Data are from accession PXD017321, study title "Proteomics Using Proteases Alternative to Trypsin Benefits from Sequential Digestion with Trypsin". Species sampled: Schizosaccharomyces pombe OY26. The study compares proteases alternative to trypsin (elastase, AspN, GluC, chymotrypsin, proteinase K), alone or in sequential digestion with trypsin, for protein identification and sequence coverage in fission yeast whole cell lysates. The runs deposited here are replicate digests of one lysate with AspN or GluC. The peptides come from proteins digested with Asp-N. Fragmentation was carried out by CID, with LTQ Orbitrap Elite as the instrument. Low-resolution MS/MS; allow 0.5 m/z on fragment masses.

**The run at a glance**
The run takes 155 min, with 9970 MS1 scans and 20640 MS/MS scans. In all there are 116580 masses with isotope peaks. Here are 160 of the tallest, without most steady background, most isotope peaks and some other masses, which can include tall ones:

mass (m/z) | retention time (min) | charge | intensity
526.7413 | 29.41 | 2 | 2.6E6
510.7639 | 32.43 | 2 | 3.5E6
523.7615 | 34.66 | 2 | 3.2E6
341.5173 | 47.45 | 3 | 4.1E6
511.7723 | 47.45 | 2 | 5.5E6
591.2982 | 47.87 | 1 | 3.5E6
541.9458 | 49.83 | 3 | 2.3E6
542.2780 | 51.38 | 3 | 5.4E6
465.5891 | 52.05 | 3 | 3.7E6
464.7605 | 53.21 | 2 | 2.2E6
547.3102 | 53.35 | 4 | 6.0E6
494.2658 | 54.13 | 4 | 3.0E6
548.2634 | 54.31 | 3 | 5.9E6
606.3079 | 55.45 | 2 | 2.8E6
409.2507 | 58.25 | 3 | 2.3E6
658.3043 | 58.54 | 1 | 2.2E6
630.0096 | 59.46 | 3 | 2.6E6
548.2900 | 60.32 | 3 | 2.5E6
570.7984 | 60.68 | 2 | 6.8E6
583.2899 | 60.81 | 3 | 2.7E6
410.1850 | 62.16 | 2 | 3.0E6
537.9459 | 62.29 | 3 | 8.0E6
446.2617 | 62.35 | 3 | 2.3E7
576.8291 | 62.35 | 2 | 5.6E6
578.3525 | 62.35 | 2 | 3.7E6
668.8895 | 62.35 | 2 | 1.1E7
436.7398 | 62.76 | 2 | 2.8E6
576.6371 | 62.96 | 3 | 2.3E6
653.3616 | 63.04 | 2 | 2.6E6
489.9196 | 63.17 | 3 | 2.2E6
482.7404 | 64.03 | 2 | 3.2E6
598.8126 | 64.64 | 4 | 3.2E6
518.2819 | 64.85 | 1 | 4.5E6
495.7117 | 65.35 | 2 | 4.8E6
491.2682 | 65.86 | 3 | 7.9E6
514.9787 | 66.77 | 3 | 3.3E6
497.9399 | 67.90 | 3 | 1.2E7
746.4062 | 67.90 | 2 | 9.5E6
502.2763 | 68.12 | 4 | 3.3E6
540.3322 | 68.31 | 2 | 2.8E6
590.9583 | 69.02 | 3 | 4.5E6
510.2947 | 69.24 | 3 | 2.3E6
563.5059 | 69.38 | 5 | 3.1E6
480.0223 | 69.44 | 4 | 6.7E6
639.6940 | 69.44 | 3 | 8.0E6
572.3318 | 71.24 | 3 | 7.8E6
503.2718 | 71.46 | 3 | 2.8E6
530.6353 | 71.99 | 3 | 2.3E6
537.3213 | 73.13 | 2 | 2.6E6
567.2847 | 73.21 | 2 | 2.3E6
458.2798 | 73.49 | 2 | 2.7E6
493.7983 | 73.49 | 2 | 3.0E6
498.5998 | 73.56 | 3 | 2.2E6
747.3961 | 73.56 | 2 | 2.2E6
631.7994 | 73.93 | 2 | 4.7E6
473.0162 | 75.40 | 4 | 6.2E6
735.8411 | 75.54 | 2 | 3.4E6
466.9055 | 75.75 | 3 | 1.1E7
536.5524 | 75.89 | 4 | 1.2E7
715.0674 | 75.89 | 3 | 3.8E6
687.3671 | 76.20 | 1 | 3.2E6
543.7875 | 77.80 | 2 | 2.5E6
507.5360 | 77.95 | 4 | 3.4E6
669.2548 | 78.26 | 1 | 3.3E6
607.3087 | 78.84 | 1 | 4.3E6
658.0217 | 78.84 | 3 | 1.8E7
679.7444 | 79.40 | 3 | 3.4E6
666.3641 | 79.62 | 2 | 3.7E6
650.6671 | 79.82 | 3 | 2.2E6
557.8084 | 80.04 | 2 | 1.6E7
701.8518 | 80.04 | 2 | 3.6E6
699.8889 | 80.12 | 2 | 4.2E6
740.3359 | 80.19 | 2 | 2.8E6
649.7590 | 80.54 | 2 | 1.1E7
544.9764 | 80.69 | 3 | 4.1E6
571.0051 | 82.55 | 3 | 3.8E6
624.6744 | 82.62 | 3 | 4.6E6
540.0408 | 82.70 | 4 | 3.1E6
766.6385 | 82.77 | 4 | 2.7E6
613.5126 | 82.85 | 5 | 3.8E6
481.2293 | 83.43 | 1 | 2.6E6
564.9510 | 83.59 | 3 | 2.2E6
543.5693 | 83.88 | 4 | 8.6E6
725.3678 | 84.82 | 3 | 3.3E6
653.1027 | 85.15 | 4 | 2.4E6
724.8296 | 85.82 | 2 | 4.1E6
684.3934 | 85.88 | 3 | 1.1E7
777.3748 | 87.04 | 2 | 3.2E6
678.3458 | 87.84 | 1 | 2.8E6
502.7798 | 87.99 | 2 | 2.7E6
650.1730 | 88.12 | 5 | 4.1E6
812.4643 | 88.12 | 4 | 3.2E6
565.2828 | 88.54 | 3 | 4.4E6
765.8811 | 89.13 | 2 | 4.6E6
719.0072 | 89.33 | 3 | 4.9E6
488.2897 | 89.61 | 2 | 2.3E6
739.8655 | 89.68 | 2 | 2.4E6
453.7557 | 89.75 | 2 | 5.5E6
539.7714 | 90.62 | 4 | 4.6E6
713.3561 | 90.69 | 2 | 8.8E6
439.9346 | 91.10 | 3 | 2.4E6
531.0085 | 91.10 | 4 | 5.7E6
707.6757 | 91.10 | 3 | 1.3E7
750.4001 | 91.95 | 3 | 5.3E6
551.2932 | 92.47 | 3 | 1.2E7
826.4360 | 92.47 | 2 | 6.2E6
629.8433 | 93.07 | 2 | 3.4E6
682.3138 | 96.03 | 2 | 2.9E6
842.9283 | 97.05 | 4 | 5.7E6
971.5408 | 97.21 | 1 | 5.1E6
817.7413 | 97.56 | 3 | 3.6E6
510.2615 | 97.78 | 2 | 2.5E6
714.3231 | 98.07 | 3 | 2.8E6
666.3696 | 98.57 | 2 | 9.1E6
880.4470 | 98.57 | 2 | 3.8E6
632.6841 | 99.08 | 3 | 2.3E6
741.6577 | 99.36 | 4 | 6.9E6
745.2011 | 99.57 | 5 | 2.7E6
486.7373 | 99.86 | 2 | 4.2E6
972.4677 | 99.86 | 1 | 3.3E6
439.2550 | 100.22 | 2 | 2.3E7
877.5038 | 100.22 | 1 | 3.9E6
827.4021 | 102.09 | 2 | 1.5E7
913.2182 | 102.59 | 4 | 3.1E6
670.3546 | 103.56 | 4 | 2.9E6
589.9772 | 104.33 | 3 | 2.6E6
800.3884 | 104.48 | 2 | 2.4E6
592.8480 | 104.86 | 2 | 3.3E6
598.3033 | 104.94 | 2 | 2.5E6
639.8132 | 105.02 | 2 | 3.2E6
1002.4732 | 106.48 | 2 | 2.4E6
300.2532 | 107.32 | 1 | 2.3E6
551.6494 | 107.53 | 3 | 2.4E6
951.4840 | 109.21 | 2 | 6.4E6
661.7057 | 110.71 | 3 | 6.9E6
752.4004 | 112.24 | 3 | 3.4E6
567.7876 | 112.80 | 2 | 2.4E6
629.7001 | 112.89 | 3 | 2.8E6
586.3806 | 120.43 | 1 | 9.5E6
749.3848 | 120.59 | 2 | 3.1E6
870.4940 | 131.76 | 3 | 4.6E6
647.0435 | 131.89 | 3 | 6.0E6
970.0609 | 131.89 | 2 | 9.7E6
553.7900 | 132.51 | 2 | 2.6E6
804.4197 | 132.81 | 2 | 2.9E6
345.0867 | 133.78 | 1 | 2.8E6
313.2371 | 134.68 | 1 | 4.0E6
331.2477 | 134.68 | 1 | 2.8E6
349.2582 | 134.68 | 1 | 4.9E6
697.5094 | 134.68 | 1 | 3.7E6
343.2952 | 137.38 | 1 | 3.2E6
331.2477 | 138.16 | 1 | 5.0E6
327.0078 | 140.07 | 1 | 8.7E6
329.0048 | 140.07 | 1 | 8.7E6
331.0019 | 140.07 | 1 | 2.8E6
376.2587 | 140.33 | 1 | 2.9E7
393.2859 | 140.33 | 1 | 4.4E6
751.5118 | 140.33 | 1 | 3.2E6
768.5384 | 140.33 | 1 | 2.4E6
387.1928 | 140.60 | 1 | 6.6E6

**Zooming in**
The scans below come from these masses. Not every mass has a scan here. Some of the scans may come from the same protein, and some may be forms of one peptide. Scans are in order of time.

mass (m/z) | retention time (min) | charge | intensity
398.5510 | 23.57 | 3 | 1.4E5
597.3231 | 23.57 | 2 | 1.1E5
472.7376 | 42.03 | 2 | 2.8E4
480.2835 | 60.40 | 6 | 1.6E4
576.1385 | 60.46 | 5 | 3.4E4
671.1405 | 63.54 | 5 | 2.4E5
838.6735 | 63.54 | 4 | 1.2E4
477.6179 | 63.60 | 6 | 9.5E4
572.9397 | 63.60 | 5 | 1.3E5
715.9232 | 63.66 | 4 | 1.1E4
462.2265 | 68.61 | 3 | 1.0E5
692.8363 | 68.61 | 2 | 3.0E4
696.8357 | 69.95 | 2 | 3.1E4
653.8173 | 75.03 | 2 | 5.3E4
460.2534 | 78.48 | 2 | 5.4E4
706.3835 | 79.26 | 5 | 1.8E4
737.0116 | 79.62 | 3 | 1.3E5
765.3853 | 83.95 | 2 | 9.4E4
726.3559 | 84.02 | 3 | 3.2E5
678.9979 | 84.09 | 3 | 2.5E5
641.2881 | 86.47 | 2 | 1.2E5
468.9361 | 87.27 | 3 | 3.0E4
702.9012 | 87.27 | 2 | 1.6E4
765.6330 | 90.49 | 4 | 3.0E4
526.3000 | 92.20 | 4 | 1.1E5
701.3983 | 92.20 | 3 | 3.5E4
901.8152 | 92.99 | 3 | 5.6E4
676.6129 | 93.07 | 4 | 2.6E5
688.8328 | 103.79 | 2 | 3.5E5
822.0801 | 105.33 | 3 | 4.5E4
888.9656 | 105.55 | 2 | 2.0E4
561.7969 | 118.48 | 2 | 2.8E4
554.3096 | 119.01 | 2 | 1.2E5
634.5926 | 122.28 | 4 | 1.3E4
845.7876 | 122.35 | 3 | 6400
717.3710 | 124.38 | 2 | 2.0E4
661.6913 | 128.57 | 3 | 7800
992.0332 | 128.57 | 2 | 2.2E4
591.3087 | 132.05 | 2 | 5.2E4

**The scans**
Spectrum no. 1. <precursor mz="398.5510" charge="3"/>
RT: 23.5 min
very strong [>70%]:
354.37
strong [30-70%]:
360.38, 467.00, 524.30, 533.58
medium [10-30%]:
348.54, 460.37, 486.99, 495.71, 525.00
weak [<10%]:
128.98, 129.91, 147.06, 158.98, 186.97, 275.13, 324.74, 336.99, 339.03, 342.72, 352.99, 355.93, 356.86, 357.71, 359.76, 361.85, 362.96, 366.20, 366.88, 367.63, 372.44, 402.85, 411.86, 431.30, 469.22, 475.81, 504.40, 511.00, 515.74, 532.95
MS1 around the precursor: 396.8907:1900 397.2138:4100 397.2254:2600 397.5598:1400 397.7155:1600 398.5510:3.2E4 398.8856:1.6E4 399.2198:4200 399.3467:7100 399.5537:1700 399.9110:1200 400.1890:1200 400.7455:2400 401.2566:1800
Interpretation: DAGYRRAEKK, 95%
Annotated peaks: {"147.06": "y1", "186.97": "b2", "275.13": "y2", "360.38": "b6^2+ or y9^3+", "460.37": "b8^2+", "467.00": "y7-18^2+", "475.81": "y7^2+", "504.40": "y8^2+", "515.74": "b9-17^2+ or b9-18^2+", "524.30": "b9^2+"}

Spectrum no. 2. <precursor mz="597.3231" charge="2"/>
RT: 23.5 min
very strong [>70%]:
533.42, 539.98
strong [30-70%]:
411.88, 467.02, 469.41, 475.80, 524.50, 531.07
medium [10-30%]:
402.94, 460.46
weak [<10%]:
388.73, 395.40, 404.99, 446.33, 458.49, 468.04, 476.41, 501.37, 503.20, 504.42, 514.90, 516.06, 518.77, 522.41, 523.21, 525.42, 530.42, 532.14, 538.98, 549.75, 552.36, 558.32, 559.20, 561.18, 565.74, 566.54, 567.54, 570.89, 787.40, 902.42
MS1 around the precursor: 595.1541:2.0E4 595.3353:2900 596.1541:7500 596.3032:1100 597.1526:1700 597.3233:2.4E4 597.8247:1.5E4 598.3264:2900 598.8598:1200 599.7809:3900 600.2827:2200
Same neutral mass as scan 1, in a different charge state and at about the same time. Shared peaks include scan 1's b8^2+, b9^2+ and y7^2+.
Interpretation: DAGYRRAEKK, 99%
Annotated peaks: {"460.46": "b8^2+", "475.80": "y7^2+", "524.50": "b9^2+", "539.98": "y9^2+", "787.40": "y6", "902.42": "b8-17"}

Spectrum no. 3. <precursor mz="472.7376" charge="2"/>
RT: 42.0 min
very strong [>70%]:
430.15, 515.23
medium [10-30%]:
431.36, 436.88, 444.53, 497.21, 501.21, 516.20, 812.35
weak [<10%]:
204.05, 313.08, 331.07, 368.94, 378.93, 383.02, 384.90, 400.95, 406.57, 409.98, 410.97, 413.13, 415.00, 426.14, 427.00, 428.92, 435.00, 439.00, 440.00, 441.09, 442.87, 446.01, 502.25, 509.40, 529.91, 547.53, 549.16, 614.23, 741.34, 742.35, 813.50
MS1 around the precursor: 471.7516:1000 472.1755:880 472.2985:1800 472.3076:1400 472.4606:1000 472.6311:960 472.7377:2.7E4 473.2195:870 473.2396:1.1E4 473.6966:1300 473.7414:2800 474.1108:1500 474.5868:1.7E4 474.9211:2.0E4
Interpretation: DSKLAPEAN, 99%
Annotated peaks: {"204.05": "y2", "313.08": "b3-18", "331.07": "b3", "413.13": "y4-17", "426.14": "b4-18", "430.15": "y4", "497.21": "b5-18", "501.21": "y5", "502.25": "y5 13C", "515.23": "b5", "516.20": "b5 13C", "614.23": "y6", "741.34": "b7", "812.35": "b8", "813.50": "b8 13C"}

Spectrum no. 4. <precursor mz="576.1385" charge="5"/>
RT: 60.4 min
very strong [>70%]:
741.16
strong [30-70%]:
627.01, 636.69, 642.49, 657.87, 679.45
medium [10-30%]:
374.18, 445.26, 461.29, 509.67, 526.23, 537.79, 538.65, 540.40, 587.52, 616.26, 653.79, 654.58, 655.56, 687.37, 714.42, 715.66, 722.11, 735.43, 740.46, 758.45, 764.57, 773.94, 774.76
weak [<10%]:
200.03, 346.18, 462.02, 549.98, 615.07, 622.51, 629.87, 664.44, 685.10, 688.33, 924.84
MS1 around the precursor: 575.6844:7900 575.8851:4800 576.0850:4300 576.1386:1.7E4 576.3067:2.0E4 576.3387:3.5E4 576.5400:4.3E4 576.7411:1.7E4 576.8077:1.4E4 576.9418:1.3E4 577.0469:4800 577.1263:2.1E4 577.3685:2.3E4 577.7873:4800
Interpretation: M(+15.99)LIPKENRKAIHQALFQQGVLVAKK, 99%
Annotated peaks: {"346.18": "y3", "374.18": "b3", "445.26": "y4", "526.23": "b13^3+", "540.40": "y5-18", "587.52": "b15^3+", "627.01": "y17^3+", "636.69": "b16^3+", "679.45": "y18^3+ or b17^3+", "714.42": "y7", "741.16": "b19^3+", "773.94": "b20^3+"}

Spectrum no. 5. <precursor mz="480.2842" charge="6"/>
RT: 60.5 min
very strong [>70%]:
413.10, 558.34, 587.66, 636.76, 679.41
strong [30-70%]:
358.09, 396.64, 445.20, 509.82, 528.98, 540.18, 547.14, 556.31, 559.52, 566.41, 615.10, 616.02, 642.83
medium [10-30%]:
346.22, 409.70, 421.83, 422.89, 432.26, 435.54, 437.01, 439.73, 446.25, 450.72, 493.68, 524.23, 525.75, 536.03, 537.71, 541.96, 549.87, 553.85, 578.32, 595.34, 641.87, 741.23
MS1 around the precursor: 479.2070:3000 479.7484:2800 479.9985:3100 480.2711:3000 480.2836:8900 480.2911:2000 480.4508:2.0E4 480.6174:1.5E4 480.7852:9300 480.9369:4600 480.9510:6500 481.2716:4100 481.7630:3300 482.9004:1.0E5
Same neutral mass as scan 4, at another charge and at about the same time. The peaks in common include that scan's b15^3+, y3 and y4.
Interpretation: M(+15.99)LIPKENRKAIHQALFQQGVLVAKK, 90%
Annotated peaks: {"346.22": "y3", "421.83": "b7^2+ or y8^2+", "445.20": "y4", "446.25": "y4 13C", "549.87": "b14^3+", "558.34": "y5", "587.66": "b15^3+", "679.41": "y18^3+ or b17^3+"}

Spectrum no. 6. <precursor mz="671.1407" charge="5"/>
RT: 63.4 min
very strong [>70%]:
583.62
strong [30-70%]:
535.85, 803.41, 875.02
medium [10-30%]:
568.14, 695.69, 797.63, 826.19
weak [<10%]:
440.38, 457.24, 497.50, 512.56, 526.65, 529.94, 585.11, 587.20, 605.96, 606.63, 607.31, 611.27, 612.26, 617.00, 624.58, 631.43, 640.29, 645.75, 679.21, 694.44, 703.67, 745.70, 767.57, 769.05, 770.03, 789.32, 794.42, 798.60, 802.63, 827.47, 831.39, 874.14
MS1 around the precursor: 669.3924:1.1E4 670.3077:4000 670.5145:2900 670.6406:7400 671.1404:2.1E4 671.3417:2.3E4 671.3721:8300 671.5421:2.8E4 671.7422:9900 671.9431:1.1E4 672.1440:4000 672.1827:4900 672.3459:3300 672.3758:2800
Interpretation: DAGYRRAEKKDDGAAPGGFAPSFRGGFGRPVAA, 90%
Annotated peaks: {"568.14": "b16^3+ or y11^2+", "583.62": "y18^3+", "695.69": "y14^2+", "797.63": "y16^2+", "826.19": "y17^2+"}

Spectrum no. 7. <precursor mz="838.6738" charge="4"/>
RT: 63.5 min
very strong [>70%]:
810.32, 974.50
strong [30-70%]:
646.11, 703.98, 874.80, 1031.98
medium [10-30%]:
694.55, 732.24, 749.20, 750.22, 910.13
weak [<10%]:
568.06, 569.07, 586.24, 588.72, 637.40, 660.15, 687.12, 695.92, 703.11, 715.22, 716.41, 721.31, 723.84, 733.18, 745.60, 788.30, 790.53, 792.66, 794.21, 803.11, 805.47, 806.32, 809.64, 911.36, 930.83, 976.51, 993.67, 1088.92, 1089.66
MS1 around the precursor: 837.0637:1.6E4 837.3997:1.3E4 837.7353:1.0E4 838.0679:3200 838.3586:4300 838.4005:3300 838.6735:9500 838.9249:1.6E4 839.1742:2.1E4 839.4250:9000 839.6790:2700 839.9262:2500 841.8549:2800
Interpretation: DAGYRRAEKKDDGAAPGGFAPSFRGGFGRPVAA, 90%
Annotated peaks: {"588.72": "b10^2+", "646.11": "b11^2+", "694.55": "b12-18^2+", "732.24": "b13^2+", "790.53": "b7", "803.11": "b15^2+", "874.80": "y18^2+", "910.13": "y19^2+", "974.50": "y21^2+", "1031.98": "y22^2+"}

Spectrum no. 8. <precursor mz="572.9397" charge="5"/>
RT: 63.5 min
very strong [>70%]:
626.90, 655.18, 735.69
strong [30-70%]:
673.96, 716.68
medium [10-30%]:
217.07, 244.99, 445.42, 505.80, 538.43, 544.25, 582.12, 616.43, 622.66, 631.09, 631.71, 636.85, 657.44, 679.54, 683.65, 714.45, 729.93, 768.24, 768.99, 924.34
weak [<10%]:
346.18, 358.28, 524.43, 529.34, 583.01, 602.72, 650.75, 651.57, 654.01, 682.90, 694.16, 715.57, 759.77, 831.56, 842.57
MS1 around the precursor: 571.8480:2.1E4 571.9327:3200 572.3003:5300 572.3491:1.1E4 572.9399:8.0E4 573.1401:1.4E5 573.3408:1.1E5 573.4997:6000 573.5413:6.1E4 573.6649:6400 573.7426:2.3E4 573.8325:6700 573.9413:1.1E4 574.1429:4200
Relative to scan 4, this peptide measures about 15.99 Da lighter. Recurring here: that scan's y3, y4 and y7. Moved by the same mass, divided by the ion's charge: scan 4's b3 to 358.28, b16^3+ to 631.09, b19^3+ to 735.69.
Interpretation: MLIPKENRKAIHQALFQQGVLVAKK, 99%
Annotated peaks: {"217.07": "a2", "244.99": "b2", "346.18": "y3", "358.28": "b3", "445.42": "y4", "631.09": "b16^3+", "651.57": "y12^2+", "657.44": "y6", "673.96": "b17^3+", "714.45": "y7", "716.68": "b12^2+ or b18^3+", "735.69": "b19^3+", "831.56": "y15-18^2+", "842.57": "y8"}

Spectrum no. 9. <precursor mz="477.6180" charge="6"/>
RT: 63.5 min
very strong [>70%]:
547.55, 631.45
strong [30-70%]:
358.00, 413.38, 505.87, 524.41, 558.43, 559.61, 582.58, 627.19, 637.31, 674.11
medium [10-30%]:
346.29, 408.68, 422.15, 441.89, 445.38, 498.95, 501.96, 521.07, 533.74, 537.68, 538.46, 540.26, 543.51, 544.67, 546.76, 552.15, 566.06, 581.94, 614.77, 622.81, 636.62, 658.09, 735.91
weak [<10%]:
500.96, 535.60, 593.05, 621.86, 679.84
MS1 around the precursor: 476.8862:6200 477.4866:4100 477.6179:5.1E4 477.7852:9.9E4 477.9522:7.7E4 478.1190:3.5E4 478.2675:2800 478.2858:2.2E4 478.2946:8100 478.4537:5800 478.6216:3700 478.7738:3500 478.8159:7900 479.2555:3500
Same neutral mass as scan 8, in a different charge state and at about the same time. Recurring here: that scan's b16^3+, b17^3+, y3 and y4.
Interpretation: MLIPKENRKAIHQALFQQGVLVAKK, 90%
Annotated peaks: {"346.29": "y3", "358.00": "y7^2+ or b3", "445.38": "y4", "558.43": "y5", "627.19": "y17^3+", "631.45": "b16^3+", "674.11": "b17^3+"}

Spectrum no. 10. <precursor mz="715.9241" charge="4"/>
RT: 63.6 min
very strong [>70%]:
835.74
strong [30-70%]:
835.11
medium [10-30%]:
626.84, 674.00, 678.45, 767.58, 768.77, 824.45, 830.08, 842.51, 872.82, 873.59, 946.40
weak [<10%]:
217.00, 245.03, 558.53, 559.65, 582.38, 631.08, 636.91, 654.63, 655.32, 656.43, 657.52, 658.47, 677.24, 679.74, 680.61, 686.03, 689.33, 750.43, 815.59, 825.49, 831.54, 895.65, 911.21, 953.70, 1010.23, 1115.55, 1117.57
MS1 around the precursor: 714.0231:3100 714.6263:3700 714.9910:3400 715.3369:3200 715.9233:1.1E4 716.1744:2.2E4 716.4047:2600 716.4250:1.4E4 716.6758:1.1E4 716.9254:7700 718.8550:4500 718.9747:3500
The same neutral mass as scan 8, at another charge and at about the same time. Recurring here: that scan's b2, b17^3+, y6 and y8.
Interpretation: MLIPKENRKAIHQALFQQGVLVAKK, 90%
Annotated peaks: {"217.00": "a2", "245.03": "b2", "558.53": "y5", "559.65": "y10^2+", "582.38": "b15^3+ or b10-18^2+", "657.52": "y6", "674.00": "b17^3+", "824.45": "y8-18", "835.11": "y22^3+", "842.51": "y8", "872.82": "b15^2+ or y23^3+", "946.40": "b16^2+", "953.70": "y9-17", "1010.23": "b17^2+", "1117.57": "y10"}

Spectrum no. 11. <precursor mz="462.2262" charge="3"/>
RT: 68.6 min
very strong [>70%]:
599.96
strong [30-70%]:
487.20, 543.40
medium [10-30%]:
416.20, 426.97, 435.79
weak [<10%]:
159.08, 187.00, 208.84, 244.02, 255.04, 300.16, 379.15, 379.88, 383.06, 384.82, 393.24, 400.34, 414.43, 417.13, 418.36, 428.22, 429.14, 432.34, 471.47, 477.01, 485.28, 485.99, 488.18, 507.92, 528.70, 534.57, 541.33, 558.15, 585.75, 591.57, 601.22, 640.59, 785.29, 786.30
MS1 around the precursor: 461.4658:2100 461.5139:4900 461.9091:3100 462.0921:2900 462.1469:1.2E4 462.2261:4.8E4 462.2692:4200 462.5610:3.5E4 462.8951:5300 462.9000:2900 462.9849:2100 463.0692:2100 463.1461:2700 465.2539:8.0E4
Interpretation: DALAHNYLAPYH, 99%
Annotated peaks: {"159.08": "a2", "187.00": "b2", "300.16": "b3", "393.24": "b7^2+", "416.20": "y3", "417.13": "y3 13C", "485.28": "b9^2+", "487.20": "y4", "488.18": "y4 13C", "543.40": "y9^2+", "599.96": "y10^2+", "785.29": "b7", "786.30": "b7 13C"}

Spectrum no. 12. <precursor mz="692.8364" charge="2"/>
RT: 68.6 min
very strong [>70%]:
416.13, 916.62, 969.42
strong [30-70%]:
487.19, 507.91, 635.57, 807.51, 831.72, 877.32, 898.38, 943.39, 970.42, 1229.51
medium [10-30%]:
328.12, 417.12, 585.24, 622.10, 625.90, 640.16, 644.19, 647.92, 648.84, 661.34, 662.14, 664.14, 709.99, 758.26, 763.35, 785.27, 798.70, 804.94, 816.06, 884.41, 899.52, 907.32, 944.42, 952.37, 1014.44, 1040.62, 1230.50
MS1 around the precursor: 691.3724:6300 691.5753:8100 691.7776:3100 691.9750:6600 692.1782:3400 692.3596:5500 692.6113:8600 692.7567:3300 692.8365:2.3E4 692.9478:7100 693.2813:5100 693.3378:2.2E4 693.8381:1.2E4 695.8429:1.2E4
The same neutral mass as scan 11, in a different charge state and at about the same time. Recurring here: scan 11's b7, y3 and y4.
Interpretation: DALAHNYLAPYH, 99%
Annotated peaks: {"416.13": "y3", "417.12": "y3 13C", "487.19": "y4", "507.91": "y8^2+", "622.10": "b6", "635.57": "y11^2+", "763.35": "y6", "785.27": "b7", "877.32": "y7", "898.38": "b8", "899.52": "b8 13C", "952.37": "b9-17", "969.42": "b9", "970.42": "b9 13C", "1014.44": "y8", "1229.51": "b11", "1230.50": "b11 13C"}

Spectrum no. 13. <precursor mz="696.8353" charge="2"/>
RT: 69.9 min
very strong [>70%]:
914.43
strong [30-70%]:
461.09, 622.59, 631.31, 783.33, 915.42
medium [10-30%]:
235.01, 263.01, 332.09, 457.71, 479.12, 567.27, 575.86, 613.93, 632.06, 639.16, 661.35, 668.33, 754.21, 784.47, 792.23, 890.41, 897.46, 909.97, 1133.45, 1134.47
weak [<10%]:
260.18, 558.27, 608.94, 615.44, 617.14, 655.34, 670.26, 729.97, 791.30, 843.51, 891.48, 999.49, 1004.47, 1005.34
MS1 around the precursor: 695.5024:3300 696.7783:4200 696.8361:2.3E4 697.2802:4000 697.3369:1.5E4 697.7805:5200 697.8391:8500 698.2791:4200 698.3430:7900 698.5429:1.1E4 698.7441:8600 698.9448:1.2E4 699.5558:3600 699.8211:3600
Interpretation: DFSEPSKVNEQL, 99%
Annotated peaks: {"235.01": "a2", "260.18": "y2", "263.01": "b2", "332.09": "b3-18", "457.71": "y8^2+", "461.09": "b4-18", "479.12": "b4", "558.27": "b5-18 or b10-18^2+", "567.27": "b10^2+", "631.31": "b11^2+", "791.30": "b7", "890.41": "b8", "891.48": "b8 13C", "897.46": "y8-17", "914.43": "y8", "915.42": "y8 13C", "1004.47": "b9", "1005.34": "b9 13C", "1133.45": "b10", "1134.47": "b10 13C"}

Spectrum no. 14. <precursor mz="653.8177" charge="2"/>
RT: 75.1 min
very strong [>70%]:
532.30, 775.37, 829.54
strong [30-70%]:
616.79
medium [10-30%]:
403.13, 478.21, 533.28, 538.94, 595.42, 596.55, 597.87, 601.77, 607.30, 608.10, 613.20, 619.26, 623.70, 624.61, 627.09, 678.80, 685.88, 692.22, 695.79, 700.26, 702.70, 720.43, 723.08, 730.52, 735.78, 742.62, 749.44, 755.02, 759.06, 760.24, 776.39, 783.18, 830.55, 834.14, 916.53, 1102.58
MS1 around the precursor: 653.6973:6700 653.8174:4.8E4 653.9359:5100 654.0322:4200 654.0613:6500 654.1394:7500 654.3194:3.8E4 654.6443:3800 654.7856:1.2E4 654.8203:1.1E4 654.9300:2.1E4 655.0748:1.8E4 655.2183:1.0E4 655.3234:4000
Interpretation: DRFLPTVSGEEG, 99%
Annotated peaks: {"478.21": "y5", "532.30": "b4", "533.28": "b4 13C", "596.55": "y11^2+", "616.79": "b11^2+", "730.52": "b6", "775.37": "y8", "776.39": "y8 13C", "829.54": "b7", "830.55": "b7 13C", "916.53": "b8", "1102.58": "b10"}

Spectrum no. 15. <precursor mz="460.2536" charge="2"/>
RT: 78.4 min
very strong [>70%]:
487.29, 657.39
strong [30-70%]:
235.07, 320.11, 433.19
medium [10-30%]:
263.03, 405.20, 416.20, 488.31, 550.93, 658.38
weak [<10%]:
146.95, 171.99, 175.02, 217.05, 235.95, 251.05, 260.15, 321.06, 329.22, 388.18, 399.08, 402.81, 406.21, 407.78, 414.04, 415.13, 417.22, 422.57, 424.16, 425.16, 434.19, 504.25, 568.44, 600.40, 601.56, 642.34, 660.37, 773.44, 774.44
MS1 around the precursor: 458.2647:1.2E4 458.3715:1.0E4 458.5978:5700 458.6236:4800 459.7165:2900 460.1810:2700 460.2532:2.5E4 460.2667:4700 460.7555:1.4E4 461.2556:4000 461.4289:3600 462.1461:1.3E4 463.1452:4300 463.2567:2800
Interpretation: DFGLARIQ, 99%
Annotated peaks: {"146.95": "y1", "235.07": "a2", "260.15": "y2", "263.03": "b2", "320.11": "b3", "329.22": "y6^2+", "402.81": "y7^2+", "405.20": "a4", "415.13": "b4-18", "416.20": "y3", "417.22": "y3 13C", "433.19": "b4", "434.19": "b4 13C", "487.29": "y4", "488.31": "y4 13C", "504.25": "b5", "600.40": "y5", "601.56": "y5 13C", "642.34": "b6-18", "657.39": "y6", "658.38": "y6 13C", "660.37": "b6", "773.44": "b7", "774.44": "b7 13C"}

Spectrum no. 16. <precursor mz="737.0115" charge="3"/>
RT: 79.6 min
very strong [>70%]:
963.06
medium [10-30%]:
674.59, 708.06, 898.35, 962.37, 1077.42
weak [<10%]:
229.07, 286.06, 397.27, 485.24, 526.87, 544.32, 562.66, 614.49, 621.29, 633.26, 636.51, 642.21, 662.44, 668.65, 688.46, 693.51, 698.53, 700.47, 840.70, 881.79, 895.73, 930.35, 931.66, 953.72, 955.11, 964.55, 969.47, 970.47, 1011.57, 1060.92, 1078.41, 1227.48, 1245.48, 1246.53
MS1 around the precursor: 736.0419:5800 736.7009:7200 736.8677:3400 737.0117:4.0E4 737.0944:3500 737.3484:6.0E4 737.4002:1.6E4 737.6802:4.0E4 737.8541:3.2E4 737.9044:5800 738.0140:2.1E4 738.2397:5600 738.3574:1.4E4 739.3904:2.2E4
Interpretation: DALAHNYLAPYHDPTDEPVA, 90%
Annotated peaks: {"286.06": "y3", "397.27": "y4-18", "485.24": "b9^2+", "642.21": "b17^3+", "674.59": "b18^3+ or b12-18^2+", "840.70": "b15^2+", "898.35": "b8", "962.37": "b17^2+ or y9-18", "969.47": "b9", "970.47": "b9 13C"}

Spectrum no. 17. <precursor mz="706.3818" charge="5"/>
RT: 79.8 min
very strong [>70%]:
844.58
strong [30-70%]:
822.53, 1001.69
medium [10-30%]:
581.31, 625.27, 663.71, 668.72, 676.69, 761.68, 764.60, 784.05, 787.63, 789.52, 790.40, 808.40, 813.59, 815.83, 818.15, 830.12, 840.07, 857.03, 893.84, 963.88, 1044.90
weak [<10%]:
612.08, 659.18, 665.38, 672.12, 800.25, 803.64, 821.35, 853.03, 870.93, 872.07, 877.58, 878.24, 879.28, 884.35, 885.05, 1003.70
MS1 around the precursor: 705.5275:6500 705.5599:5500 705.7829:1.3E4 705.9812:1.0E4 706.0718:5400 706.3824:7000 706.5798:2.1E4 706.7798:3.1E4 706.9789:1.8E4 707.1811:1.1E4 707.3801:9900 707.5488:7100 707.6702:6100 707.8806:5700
Interpretation: unassigned

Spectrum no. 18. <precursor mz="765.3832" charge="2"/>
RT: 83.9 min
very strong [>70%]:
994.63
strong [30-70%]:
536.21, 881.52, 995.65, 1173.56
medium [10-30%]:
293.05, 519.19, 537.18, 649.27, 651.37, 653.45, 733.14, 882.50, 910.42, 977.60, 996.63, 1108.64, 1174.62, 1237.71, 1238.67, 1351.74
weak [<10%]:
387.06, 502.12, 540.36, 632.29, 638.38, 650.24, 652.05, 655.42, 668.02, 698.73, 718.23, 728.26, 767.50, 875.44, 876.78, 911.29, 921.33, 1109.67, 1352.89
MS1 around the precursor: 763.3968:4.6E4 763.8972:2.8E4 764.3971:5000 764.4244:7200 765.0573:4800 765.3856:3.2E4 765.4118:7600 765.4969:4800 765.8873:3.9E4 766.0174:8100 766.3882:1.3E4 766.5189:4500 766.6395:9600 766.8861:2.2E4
Interpretation: DLKPSNILINENC(+57.02), 99%
Annotated peaks: {"293.05": "y2", "519.19": "y4-17", "536.21": "y4", "537.18": "y4 13C", "632.29": "y5-17", "638.38": "b6-17", "649.27": "y5", "650.24": "y5 13C", "651.37": "y11^2+", "655.42": "b6", "875.44": "y7", "881.52": "b8", "882.50": "b8 13C", "977.60": "b9-17", "994.63": "b9", "995.65": "b9 13C", "1108.64": "b10", "1109.67": "b10 13C", "1173.56": "y10", "1174.62": "y10 13C", "1237.71": "b11", "1238.67": "b11 13C", "1351.74": "b12", "1352.89": "b12 13C"}

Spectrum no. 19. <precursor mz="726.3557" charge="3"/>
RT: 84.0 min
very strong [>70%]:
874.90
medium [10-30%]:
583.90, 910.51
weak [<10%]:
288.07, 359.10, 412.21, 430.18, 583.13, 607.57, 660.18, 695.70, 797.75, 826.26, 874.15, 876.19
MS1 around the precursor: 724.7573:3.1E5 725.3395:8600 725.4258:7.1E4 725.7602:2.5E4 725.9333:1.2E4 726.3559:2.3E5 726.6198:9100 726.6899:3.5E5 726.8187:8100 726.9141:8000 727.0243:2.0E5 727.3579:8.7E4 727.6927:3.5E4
Relative to scan 6, the neutral mass is about 1174.62 Da lighter. Recurring here: scan 6's y14^2+, y16^2+ and y17^2+.
Interpretation: DDGAAPGGFAPSFRGGFGRPVAA, 90%
Annotated peaks: {"288.07": "b3", "359.10": "b4", "430.18": "b5", "660.18": "y13^2+", "695.70": "y14^2+", "797.75": "y16^2+", "826.26": "y17^2+", "874.90": "y18^2+"}

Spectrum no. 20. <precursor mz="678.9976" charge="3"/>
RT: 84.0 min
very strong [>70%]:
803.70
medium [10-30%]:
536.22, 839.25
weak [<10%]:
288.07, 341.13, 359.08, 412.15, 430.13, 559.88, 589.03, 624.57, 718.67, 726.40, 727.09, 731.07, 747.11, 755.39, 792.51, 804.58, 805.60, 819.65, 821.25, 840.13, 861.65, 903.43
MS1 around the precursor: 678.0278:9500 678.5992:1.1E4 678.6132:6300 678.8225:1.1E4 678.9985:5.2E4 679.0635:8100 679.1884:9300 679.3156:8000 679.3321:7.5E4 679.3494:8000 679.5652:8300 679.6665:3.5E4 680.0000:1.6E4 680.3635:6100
Relative to scan 19, the neutral mass is about 142.07 Da lighter. Shared peaks include that scan's b3 and b4. Moved by the same mass, divided by the ion's charge: that scan's y13^2+ to 589.03 (y11^2+ here), y14^2+ to 624.57 (y12^2+ here), y18^2+ to 803.70 (y16^2+ here).
Interpretation: DDGAAPGGFAPSFRGGFGRPV, 90%
Annotated peaks: {"288.07": "b3", "359.08": "b4", "536.22": "y16^3+", "559.88": "y17^3+", "589.03": "y11^2+", "624.57": "y12^2+", "803.70": "y16^2+", "839.25": "y17^2+"}

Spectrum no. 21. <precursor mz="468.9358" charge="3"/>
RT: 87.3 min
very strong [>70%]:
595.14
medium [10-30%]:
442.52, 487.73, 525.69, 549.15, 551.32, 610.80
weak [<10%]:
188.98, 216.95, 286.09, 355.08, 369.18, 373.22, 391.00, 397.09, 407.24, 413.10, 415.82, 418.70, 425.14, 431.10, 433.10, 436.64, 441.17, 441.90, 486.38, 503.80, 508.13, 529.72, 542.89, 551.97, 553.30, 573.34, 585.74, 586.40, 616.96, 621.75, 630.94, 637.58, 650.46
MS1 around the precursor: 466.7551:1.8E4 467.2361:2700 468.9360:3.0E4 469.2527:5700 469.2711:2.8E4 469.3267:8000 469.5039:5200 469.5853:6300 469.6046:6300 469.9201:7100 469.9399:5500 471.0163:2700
Interpretation: DTSSLAKESLKLL, 99%
Annotated peaks: {"188.98": "a2", "216.95": "b2", "373.22": "y3", "391.00": "b4", "415.82": "y7^2+", "442.52": "y8-18^2+ or y8-17^2+", "486.38": "y4", "551.32": "y10^2+", "573.34": "y5", "595.14": "y11^2+"}

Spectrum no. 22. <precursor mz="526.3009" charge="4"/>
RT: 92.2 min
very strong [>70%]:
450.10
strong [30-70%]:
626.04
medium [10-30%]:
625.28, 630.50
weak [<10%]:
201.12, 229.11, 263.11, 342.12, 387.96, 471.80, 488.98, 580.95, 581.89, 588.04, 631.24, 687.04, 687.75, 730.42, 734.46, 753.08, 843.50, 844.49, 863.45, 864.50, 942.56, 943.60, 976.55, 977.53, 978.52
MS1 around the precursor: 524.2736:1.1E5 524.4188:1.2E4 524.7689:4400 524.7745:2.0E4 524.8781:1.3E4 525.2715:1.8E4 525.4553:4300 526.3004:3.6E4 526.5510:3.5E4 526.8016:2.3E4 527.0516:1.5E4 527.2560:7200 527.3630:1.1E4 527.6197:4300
Interpretation: DLLEKMLVFDPRKRISAA, 90%
Annotated peaks: {"201.12": "a2", "229.11": "b2", "450.10": "y8^2+", "580.95": "y10^2+", "588.04": "y15^3+", "625.28": "y16^3+", "630.50": "y11^2+", "687.04": "y12^2+", "730.42": "b6", "843.50": "b7", "844.49": "b7 13C", "942.56": "b8", "943.60": "b8 13C"}

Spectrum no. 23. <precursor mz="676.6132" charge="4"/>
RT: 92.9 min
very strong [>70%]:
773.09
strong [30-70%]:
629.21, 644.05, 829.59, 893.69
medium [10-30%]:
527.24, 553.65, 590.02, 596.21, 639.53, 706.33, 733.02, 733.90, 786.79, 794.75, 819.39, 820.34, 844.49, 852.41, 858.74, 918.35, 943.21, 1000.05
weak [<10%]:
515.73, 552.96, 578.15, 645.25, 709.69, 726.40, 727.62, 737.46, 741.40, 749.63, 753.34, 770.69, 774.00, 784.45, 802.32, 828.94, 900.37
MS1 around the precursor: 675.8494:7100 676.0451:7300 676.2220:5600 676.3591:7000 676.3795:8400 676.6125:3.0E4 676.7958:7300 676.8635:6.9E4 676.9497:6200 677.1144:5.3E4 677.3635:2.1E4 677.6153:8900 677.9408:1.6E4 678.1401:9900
Interpretation: DFNLPKHPEVGVPNLQVIKAC(+57.02)QSL, 90%
Annotated peaks: {"578.15": "y5", "629.21": "b17^3+", "706.33": "y6", "709.69": "b19^3+", "773.09": "b14^2+", "819.39": "y7", "820.34": "y7 13C", "829.59": "b15^2+", "852.41": "b7", "893.69": "b16^2+", "918.35": "y8", "943.21": "b17^2+"}

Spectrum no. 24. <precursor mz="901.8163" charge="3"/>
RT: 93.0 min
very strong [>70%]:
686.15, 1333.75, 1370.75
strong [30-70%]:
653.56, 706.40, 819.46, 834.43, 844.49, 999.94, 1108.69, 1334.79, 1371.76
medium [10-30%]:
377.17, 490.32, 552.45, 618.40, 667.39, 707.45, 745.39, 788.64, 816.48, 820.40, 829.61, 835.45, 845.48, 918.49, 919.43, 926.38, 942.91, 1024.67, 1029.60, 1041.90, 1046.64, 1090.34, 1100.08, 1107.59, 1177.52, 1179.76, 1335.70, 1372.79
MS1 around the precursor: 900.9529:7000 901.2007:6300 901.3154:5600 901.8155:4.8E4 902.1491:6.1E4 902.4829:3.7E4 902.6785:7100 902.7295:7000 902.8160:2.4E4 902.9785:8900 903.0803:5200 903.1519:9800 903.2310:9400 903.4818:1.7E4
Same neutral mass as scan 23, in a different charge state and at about the same time. The peaks in common include scan 23's b15^2+, b17^2+, y6, y7 and y8.
Interpretation: DFNLPKHPEVGVPNLQVIKAC(+57.02)QSL, 90%
Annotated peaks: {"377.17": "b3", "490.32": "b4", "667.39": "b12^2+", "686.15": "y12^2+", "706.40": "y6", "707.45": "y6 13C", "819.46": "y7", "820.40": "y7 13C", "829.61": "b15^2+", "834.43": "b7-18", "918.49": "y8", "926.38": "y17^2+", "942.91": "b17^2+", "999.94": "b18^2+", "1029.60": "y9-17", "1046.64": "y9", "1090.34": "b20-18^2+", "1107.59": "y20^2+", "1177.52": "b10", "1333.75": "b12", "1334.79": "b12 13C", "1370.75": "y12", "1371.76": "y12 13C"}

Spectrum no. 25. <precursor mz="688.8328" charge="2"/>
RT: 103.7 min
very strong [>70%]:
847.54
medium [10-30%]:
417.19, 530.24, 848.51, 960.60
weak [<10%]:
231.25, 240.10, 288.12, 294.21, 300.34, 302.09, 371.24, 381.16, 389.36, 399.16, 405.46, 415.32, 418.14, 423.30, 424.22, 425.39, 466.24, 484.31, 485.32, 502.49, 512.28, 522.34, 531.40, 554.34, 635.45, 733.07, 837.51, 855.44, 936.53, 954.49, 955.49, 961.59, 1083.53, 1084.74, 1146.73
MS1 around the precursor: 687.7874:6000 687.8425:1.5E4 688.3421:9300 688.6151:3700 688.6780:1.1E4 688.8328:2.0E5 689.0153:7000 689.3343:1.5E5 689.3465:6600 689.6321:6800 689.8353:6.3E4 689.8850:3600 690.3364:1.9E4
Interpretation: DDGEIPDLVEKF, 99%
Annotated peaks: {"231.25": "b2", "288.12": "b3", "294.21": "y2", "399.16": "b4-18", "415.32": "y7-18^2+", "417.19": "b4", "418.14": "b4 13C", "423.30": "y3", "424.22": "y3 13C", "512.28": "b5-18", "522.34": "y4", "530.24": "b5", "531.40": "b5 13C", "635.45": "y5", "837.51": "b8-18", "847.54": "y7", "848.51": "y7 13C", "855.44": "b8", "936.53": "b9-18", "954.49": "b9", "955.49": "b9 13C", "960.60": "y8", "961.59": "y8 13C", "1083.53": "b10", "1146.73": "y10"}

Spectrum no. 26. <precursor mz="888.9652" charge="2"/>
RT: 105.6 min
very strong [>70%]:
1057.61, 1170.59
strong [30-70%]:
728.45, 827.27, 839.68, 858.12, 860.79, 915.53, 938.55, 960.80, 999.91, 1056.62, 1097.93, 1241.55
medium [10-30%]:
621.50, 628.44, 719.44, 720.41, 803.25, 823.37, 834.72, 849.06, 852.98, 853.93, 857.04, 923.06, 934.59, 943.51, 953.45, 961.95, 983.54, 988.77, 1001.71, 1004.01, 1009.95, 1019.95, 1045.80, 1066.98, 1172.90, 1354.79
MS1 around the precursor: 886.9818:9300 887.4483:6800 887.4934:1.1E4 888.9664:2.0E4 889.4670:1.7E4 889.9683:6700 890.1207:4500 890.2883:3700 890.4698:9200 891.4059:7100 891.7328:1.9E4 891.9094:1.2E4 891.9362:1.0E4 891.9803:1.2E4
Interpretation: DAIDGISKSAVLALTSES, 90%
Annotated peaks: {"621.50": "b13^2+", "728.45": "b15^2+", "1057.61": "b11", "1170.59": "b12", "1241.55": "b13", "1354.79": "b14"}

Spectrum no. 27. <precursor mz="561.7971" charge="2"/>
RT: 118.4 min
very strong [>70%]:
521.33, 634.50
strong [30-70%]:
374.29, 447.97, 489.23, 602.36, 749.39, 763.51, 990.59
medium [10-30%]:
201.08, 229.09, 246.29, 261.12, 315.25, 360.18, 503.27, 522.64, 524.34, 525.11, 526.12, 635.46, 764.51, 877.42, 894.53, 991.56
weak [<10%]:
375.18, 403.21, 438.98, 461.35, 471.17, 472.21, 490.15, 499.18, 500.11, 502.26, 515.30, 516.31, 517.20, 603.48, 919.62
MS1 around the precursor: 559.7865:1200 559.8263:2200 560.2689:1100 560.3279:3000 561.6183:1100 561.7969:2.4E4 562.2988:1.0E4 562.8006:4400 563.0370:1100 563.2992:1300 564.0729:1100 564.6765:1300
Interpretation: DLMELFKIGG, 99%
Annotated peaks: {"201.08": "a2", "229.09": "b2", "246.29": "y3", "261.12": "y5^2+", "360.18": "b3", "374.29": "y4", "375.18": "y4 13C", "438.98": "y8-18^2+", "447.97": "y8^2+", "461.35": "a4", "471.17": "b4-18", "489.23": "b4", "490.15": "b4 13C", "521.33": "y5", "524.34": "b9^2+", "602.36": "b5", "603.48": "b5 13C", "634.50": "y6", "635.46": "y6 13C", "749.39": "b6", "763.51": "y7", "764.51": "y7 13C", "877.42": "b7", "894.53": "y8", "990.59": "b8", "991.56": "b8 13C"}

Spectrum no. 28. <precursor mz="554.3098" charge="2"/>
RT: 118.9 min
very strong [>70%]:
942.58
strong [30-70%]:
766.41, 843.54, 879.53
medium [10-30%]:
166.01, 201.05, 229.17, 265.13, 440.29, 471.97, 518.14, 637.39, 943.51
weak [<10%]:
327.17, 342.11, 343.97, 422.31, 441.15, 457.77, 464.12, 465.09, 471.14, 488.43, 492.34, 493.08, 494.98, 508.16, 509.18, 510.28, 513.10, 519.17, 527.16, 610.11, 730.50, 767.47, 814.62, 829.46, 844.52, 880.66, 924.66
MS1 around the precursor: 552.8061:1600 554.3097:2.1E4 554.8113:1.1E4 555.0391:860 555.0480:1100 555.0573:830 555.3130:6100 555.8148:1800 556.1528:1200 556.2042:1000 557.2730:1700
Against scan 22, the neutral mass is about 994.57 Da lighter. Recurring here: that scan's b2, b6, b7 and b8.
Interpretation: DLLEKMLVF, 99%
Annotated peaks: {"166.01": "y1", "201.05": "a2", "229.17": "b2", "265.13": "y2", "342.11": "b3", "440.29": "y7^2+", "471.14": "b4", "471.97": "b8^2+", "509.18": "y4", "637.39": "y5", "730.50": "b6", "766.41": "y6", "767.47": "y6 13C", "843.54": "b7", "844.52": "b7 13C", "879.53": "y7", "880.66": "y7 13C", "924.66": "b8-18", "942.58": "b8", "943.51": "b8 13C"}

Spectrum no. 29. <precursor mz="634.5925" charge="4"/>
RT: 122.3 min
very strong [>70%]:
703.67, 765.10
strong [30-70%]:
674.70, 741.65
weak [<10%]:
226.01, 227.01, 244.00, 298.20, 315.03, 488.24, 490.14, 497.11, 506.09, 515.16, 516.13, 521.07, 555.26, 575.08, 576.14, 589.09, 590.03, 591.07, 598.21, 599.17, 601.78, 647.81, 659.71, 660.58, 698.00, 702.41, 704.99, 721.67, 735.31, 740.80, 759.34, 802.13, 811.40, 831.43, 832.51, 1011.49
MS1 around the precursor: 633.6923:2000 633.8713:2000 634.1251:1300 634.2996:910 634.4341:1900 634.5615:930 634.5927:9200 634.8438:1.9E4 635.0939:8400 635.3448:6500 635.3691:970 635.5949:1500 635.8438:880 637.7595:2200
Interpretation: DQALSPEMNTVKKYVETISRLL, 99%
Annotated peaks: {"244.00": "b2", "315.03": "b3", "488.24": "y4", "599.17": "y15^3+", "674.70": "y17^3+", "703.67": "y18^3+", "721.67": "b13^2+", "765.10": "y20^3+", "832.51": "y14^2+", "1011.49": "y17^2+"}

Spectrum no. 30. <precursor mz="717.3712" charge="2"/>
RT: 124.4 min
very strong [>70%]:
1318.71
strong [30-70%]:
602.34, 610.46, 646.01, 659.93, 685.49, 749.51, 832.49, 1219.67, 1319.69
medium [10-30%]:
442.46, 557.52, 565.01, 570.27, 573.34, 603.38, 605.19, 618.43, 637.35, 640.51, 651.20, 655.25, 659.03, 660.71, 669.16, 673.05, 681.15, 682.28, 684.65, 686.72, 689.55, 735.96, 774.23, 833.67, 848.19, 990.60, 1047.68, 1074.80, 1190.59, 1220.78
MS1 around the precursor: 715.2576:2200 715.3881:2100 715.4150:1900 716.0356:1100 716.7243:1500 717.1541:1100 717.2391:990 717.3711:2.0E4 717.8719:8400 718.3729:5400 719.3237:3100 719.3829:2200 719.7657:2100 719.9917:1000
Relative to scan 27, the neutral mass is about 311.15 Da heavier. The peaks in common include that scan's b5, b6 and b8. Shifted by that mass: that scan's y4 to 685.49 (y7 here), y5 to 832.49 (y8 here).
Interpretation: DLMELFKIGGDVP, 65% or LDMELFKIGGDVP, 35%
Two adjacent residues could be the other way round.
Annotated peaks under the best match: {"602.34": "b5", "610.46": "b11^2+", "659.93": "y12^2+ or b12^2+", "685.49": "y7", "749.51": "b6", "832.49": "y8", "833.67": "y8 13C", "990.60": "b8", "1047.68": "b9", "1219.67": "b11", "1220.78": "b11 13C", "1318.71": "y12 or b12"}

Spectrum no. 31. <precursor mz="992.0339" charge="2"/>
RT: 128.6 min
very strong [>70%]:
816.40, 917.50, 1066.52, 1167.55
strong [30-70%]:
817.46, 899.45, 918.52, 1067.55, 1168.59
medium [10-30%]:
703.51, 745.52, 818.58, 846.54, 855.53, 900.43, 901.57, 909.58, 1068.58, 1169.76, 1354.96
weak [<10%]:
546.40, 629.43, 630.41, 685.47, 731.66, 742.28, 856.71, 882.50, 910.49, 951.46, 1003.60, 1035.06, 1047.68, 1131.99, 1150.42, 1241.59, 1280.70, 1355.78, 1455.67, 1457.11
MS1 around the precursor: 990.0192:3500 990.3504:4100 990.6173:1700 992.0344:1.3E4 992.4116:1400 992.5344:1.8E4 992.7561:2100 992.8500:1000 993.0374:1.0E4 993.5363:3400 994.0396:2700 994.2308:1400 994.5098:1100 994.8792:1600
Interpretation: DAFQKLITPNLLTSQFF, 99%
Annotated peaks: {"629.43": "y5", "685.47": "b6-18", "703.51": "b6", "742.28": "y6", "816.40": "b7", "817.46": "b7 13C", "855.53": "y7", "899.45": "b8-18 or y15^2+", "909.58": "b16^2+", "917.50": "b8", "918.52": "b8 13C", "951.46": "y8-18", "1066.52": "y9", "1067.55": "y9 13C", "1150.42": "y10-17", "1167.55": "y10", "1168.59": "y10 13C", "1241.59": "b11", "1280.70": "y11", "1354.96": "b12", "1355.78": "b12 13C", "1455.67": "b13"}

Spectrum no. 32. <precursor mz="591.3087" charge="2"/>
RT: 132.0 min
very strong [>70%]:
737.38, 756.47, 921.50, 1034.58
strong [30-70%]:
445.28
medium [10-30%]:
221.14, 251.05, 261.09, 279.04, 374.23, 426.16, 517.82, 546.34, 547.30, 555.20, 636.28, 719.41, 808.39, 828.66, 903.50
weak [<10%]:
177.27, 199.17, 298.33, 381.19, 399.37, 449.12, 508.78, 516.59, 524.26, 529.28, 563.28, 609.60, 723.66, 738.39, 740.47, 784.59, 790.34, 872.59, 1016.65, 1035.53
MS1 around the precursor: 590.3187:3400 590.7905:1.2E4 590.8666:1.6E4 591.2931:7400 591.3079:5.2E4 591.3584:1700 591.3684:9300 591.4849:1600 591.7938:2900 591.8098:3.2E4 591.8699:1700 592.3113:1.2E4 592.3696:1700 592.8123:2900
Interpretation: DYFPLTALIE, 99%
Annotated peaks: {"251.05": "a2", "261.09": "b2-18 or y2", "279.04": "b2", "374.23": "y3", "426.16": "b3", "445.28": "y4", "529.28": "y5-17", "546.34": "y5", "636.28": "b5", "719.41": "b6-18", "737.38": "b6", "756.47": "y7", "790.34": "b7-18", "808.39": "b7", "903.50": "y8", "921.50": "b8", "1034.58": "b9", "1035.53": "b9 13C"}

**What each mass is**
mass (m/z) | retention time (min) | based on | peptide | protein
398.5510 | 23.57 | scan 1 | DAGYRRAEKK | rps1002 (or a close relative)
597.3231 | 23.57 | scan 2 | DAGYRRAEKK | rps1002 (or a close relative)
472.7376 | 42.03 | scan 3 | DSKLAPEAN | ppa2
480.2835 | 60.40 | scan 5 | M(+15.99)LIPKENRKAIHQALFQQGVLVAKK | rps1002
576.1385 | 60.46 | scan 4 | M(+15.99)LIPKENRKAIHQALFQQGVLVAKK | rps1002
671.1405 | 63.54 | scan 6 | DAGYRRAEKKDDGAAPGGFAPSFRGGFGRPVAA | rps1002
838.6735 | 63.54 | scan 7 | DAGYRRAEKKDDGAAPGGFAPSFRGGFGRPVAA | rps1002
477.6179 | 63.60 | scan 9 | MLIPKENRKAIHQALFQQGVLVAKK | rps1002
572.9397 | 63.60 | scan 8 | MLIPKENRKAIHQALFQQGVLVAKK | rps1002
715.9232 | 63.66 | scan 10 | MLIPKENRKAIHQALFQQGVLVAKK | rps1002
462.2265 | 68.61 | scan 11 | DALAHNYLAPYH | sty1
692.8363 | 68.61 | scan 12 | DALAHNYLAPYH | sty1
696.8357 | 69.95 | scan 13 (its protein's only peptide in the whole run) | DFSEPSKVNEQL | coq6 (rests on one peptide)
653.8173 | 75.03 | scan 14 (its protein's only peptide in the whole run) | DRFLPTVSGEEG | SPBC13G1.09 (rests on one peptide)
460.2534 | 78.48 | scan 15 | DFGLARIQ | sty1
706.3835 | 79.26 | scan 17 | unassigned | -
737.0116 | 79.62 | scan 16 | DALAHNYLAPYHDPTDEPVA | sty1
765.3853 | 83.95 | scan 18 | DLKPSNILINENC(+57.02) | sty1
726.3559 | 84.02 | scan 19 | DDGAAPGGFAPSFRGGFGRPVAA | rps1002
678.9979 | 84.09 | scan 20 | DDGAAPGGFAPSFRGGFGRPV | rps1002
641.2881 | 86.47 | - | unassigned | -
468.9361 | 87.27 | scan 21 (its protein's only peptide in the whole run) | DTSSLAKESLKLL | tim50 (rests on one peptide)
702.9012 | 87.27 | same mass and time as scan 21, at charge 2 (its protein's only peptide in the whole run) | DTSSLAKESLKLL | tim50 (rests on one peptide)
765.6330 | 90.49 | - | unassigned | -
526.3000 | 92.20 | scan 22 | DLLEKMLVFDPRKRISAA | sty1
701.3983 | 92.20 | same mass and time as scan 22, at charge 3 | DLLEKMLVFDPRKRISAA | sty1
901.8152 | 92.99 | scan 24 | DFNLPKHPEVGVPNLQVIKAC(+57.02)QSL | rps1002 (or a close relative)
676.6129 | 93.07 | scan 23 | DFNLPKHPEVGVPNLQVIKAC(+57.02)QSL | rps1002 (or a close relative)
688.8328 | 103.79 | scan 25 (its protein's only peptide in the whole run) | DDGEIPDLVEKF | btf3 (rests on one peptide)
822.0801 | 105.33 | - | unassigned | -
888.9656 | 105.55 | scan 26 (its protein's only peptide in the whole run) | DAIDGISKSAVLALTSES | erg12 (rests on one peptide)
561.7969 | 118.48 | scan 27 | DLMELFKIGG | ppa2
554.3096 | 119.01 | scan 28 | DLLEKMLVF | sty1
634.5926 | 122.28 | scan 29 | DQALSPEMNTVKKYVETISRLL | nup186
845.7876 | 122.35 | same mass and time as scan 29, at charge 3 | DQALSPEMNTVKKYVETISRLL | nup186
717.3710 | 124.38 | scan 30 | DLMELFKIGGDVP (uncertain) | ppa2, if the peptide is right
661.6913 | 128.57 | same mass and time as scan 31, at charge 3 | DAFQKLITPNLLTSQFF | nup186
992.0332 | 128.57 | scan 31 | DAFQKLITPNLLTSQFF | nup186
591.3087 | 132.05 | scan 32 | DYFPLTALIE | ppa2

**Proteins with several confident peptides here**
- Scans 1, 2, 4, 5, 6, 7, 8, 9, 10, 19, 20, 23 and 24: 6 peptides of Small ribosomal subunit protein eS10B (rps1002, O13614). These scans cover residues 1-49 and 115-147 of its 147 residues. 2 of the peptides could also come from a close relative.
- Scans 3, 27 and 32: 3 peptides of Major serine/threonine-protein phosphatase PP2A-2 catalytic subunit (ppa2, P23636). These scans cover residues 8-16, 77-86 and 164-173 of its 322 residues. Scan 30 may belong here too.
- Scans 11, 12, 15, 16, 18, 22 and 28: 6 peptides of Mitogen-activated protein kinase sty1 (sty1, Q09892). These scans cover residues 141-153, 159-166 and 274-311 of its 349 residues.
- Scans 29 and 31: 2 peptides of Nucleoporin nup186 (nup186, P78847). These scans cover residues 1432-1448 and 1621-1642 of its 1647 residues.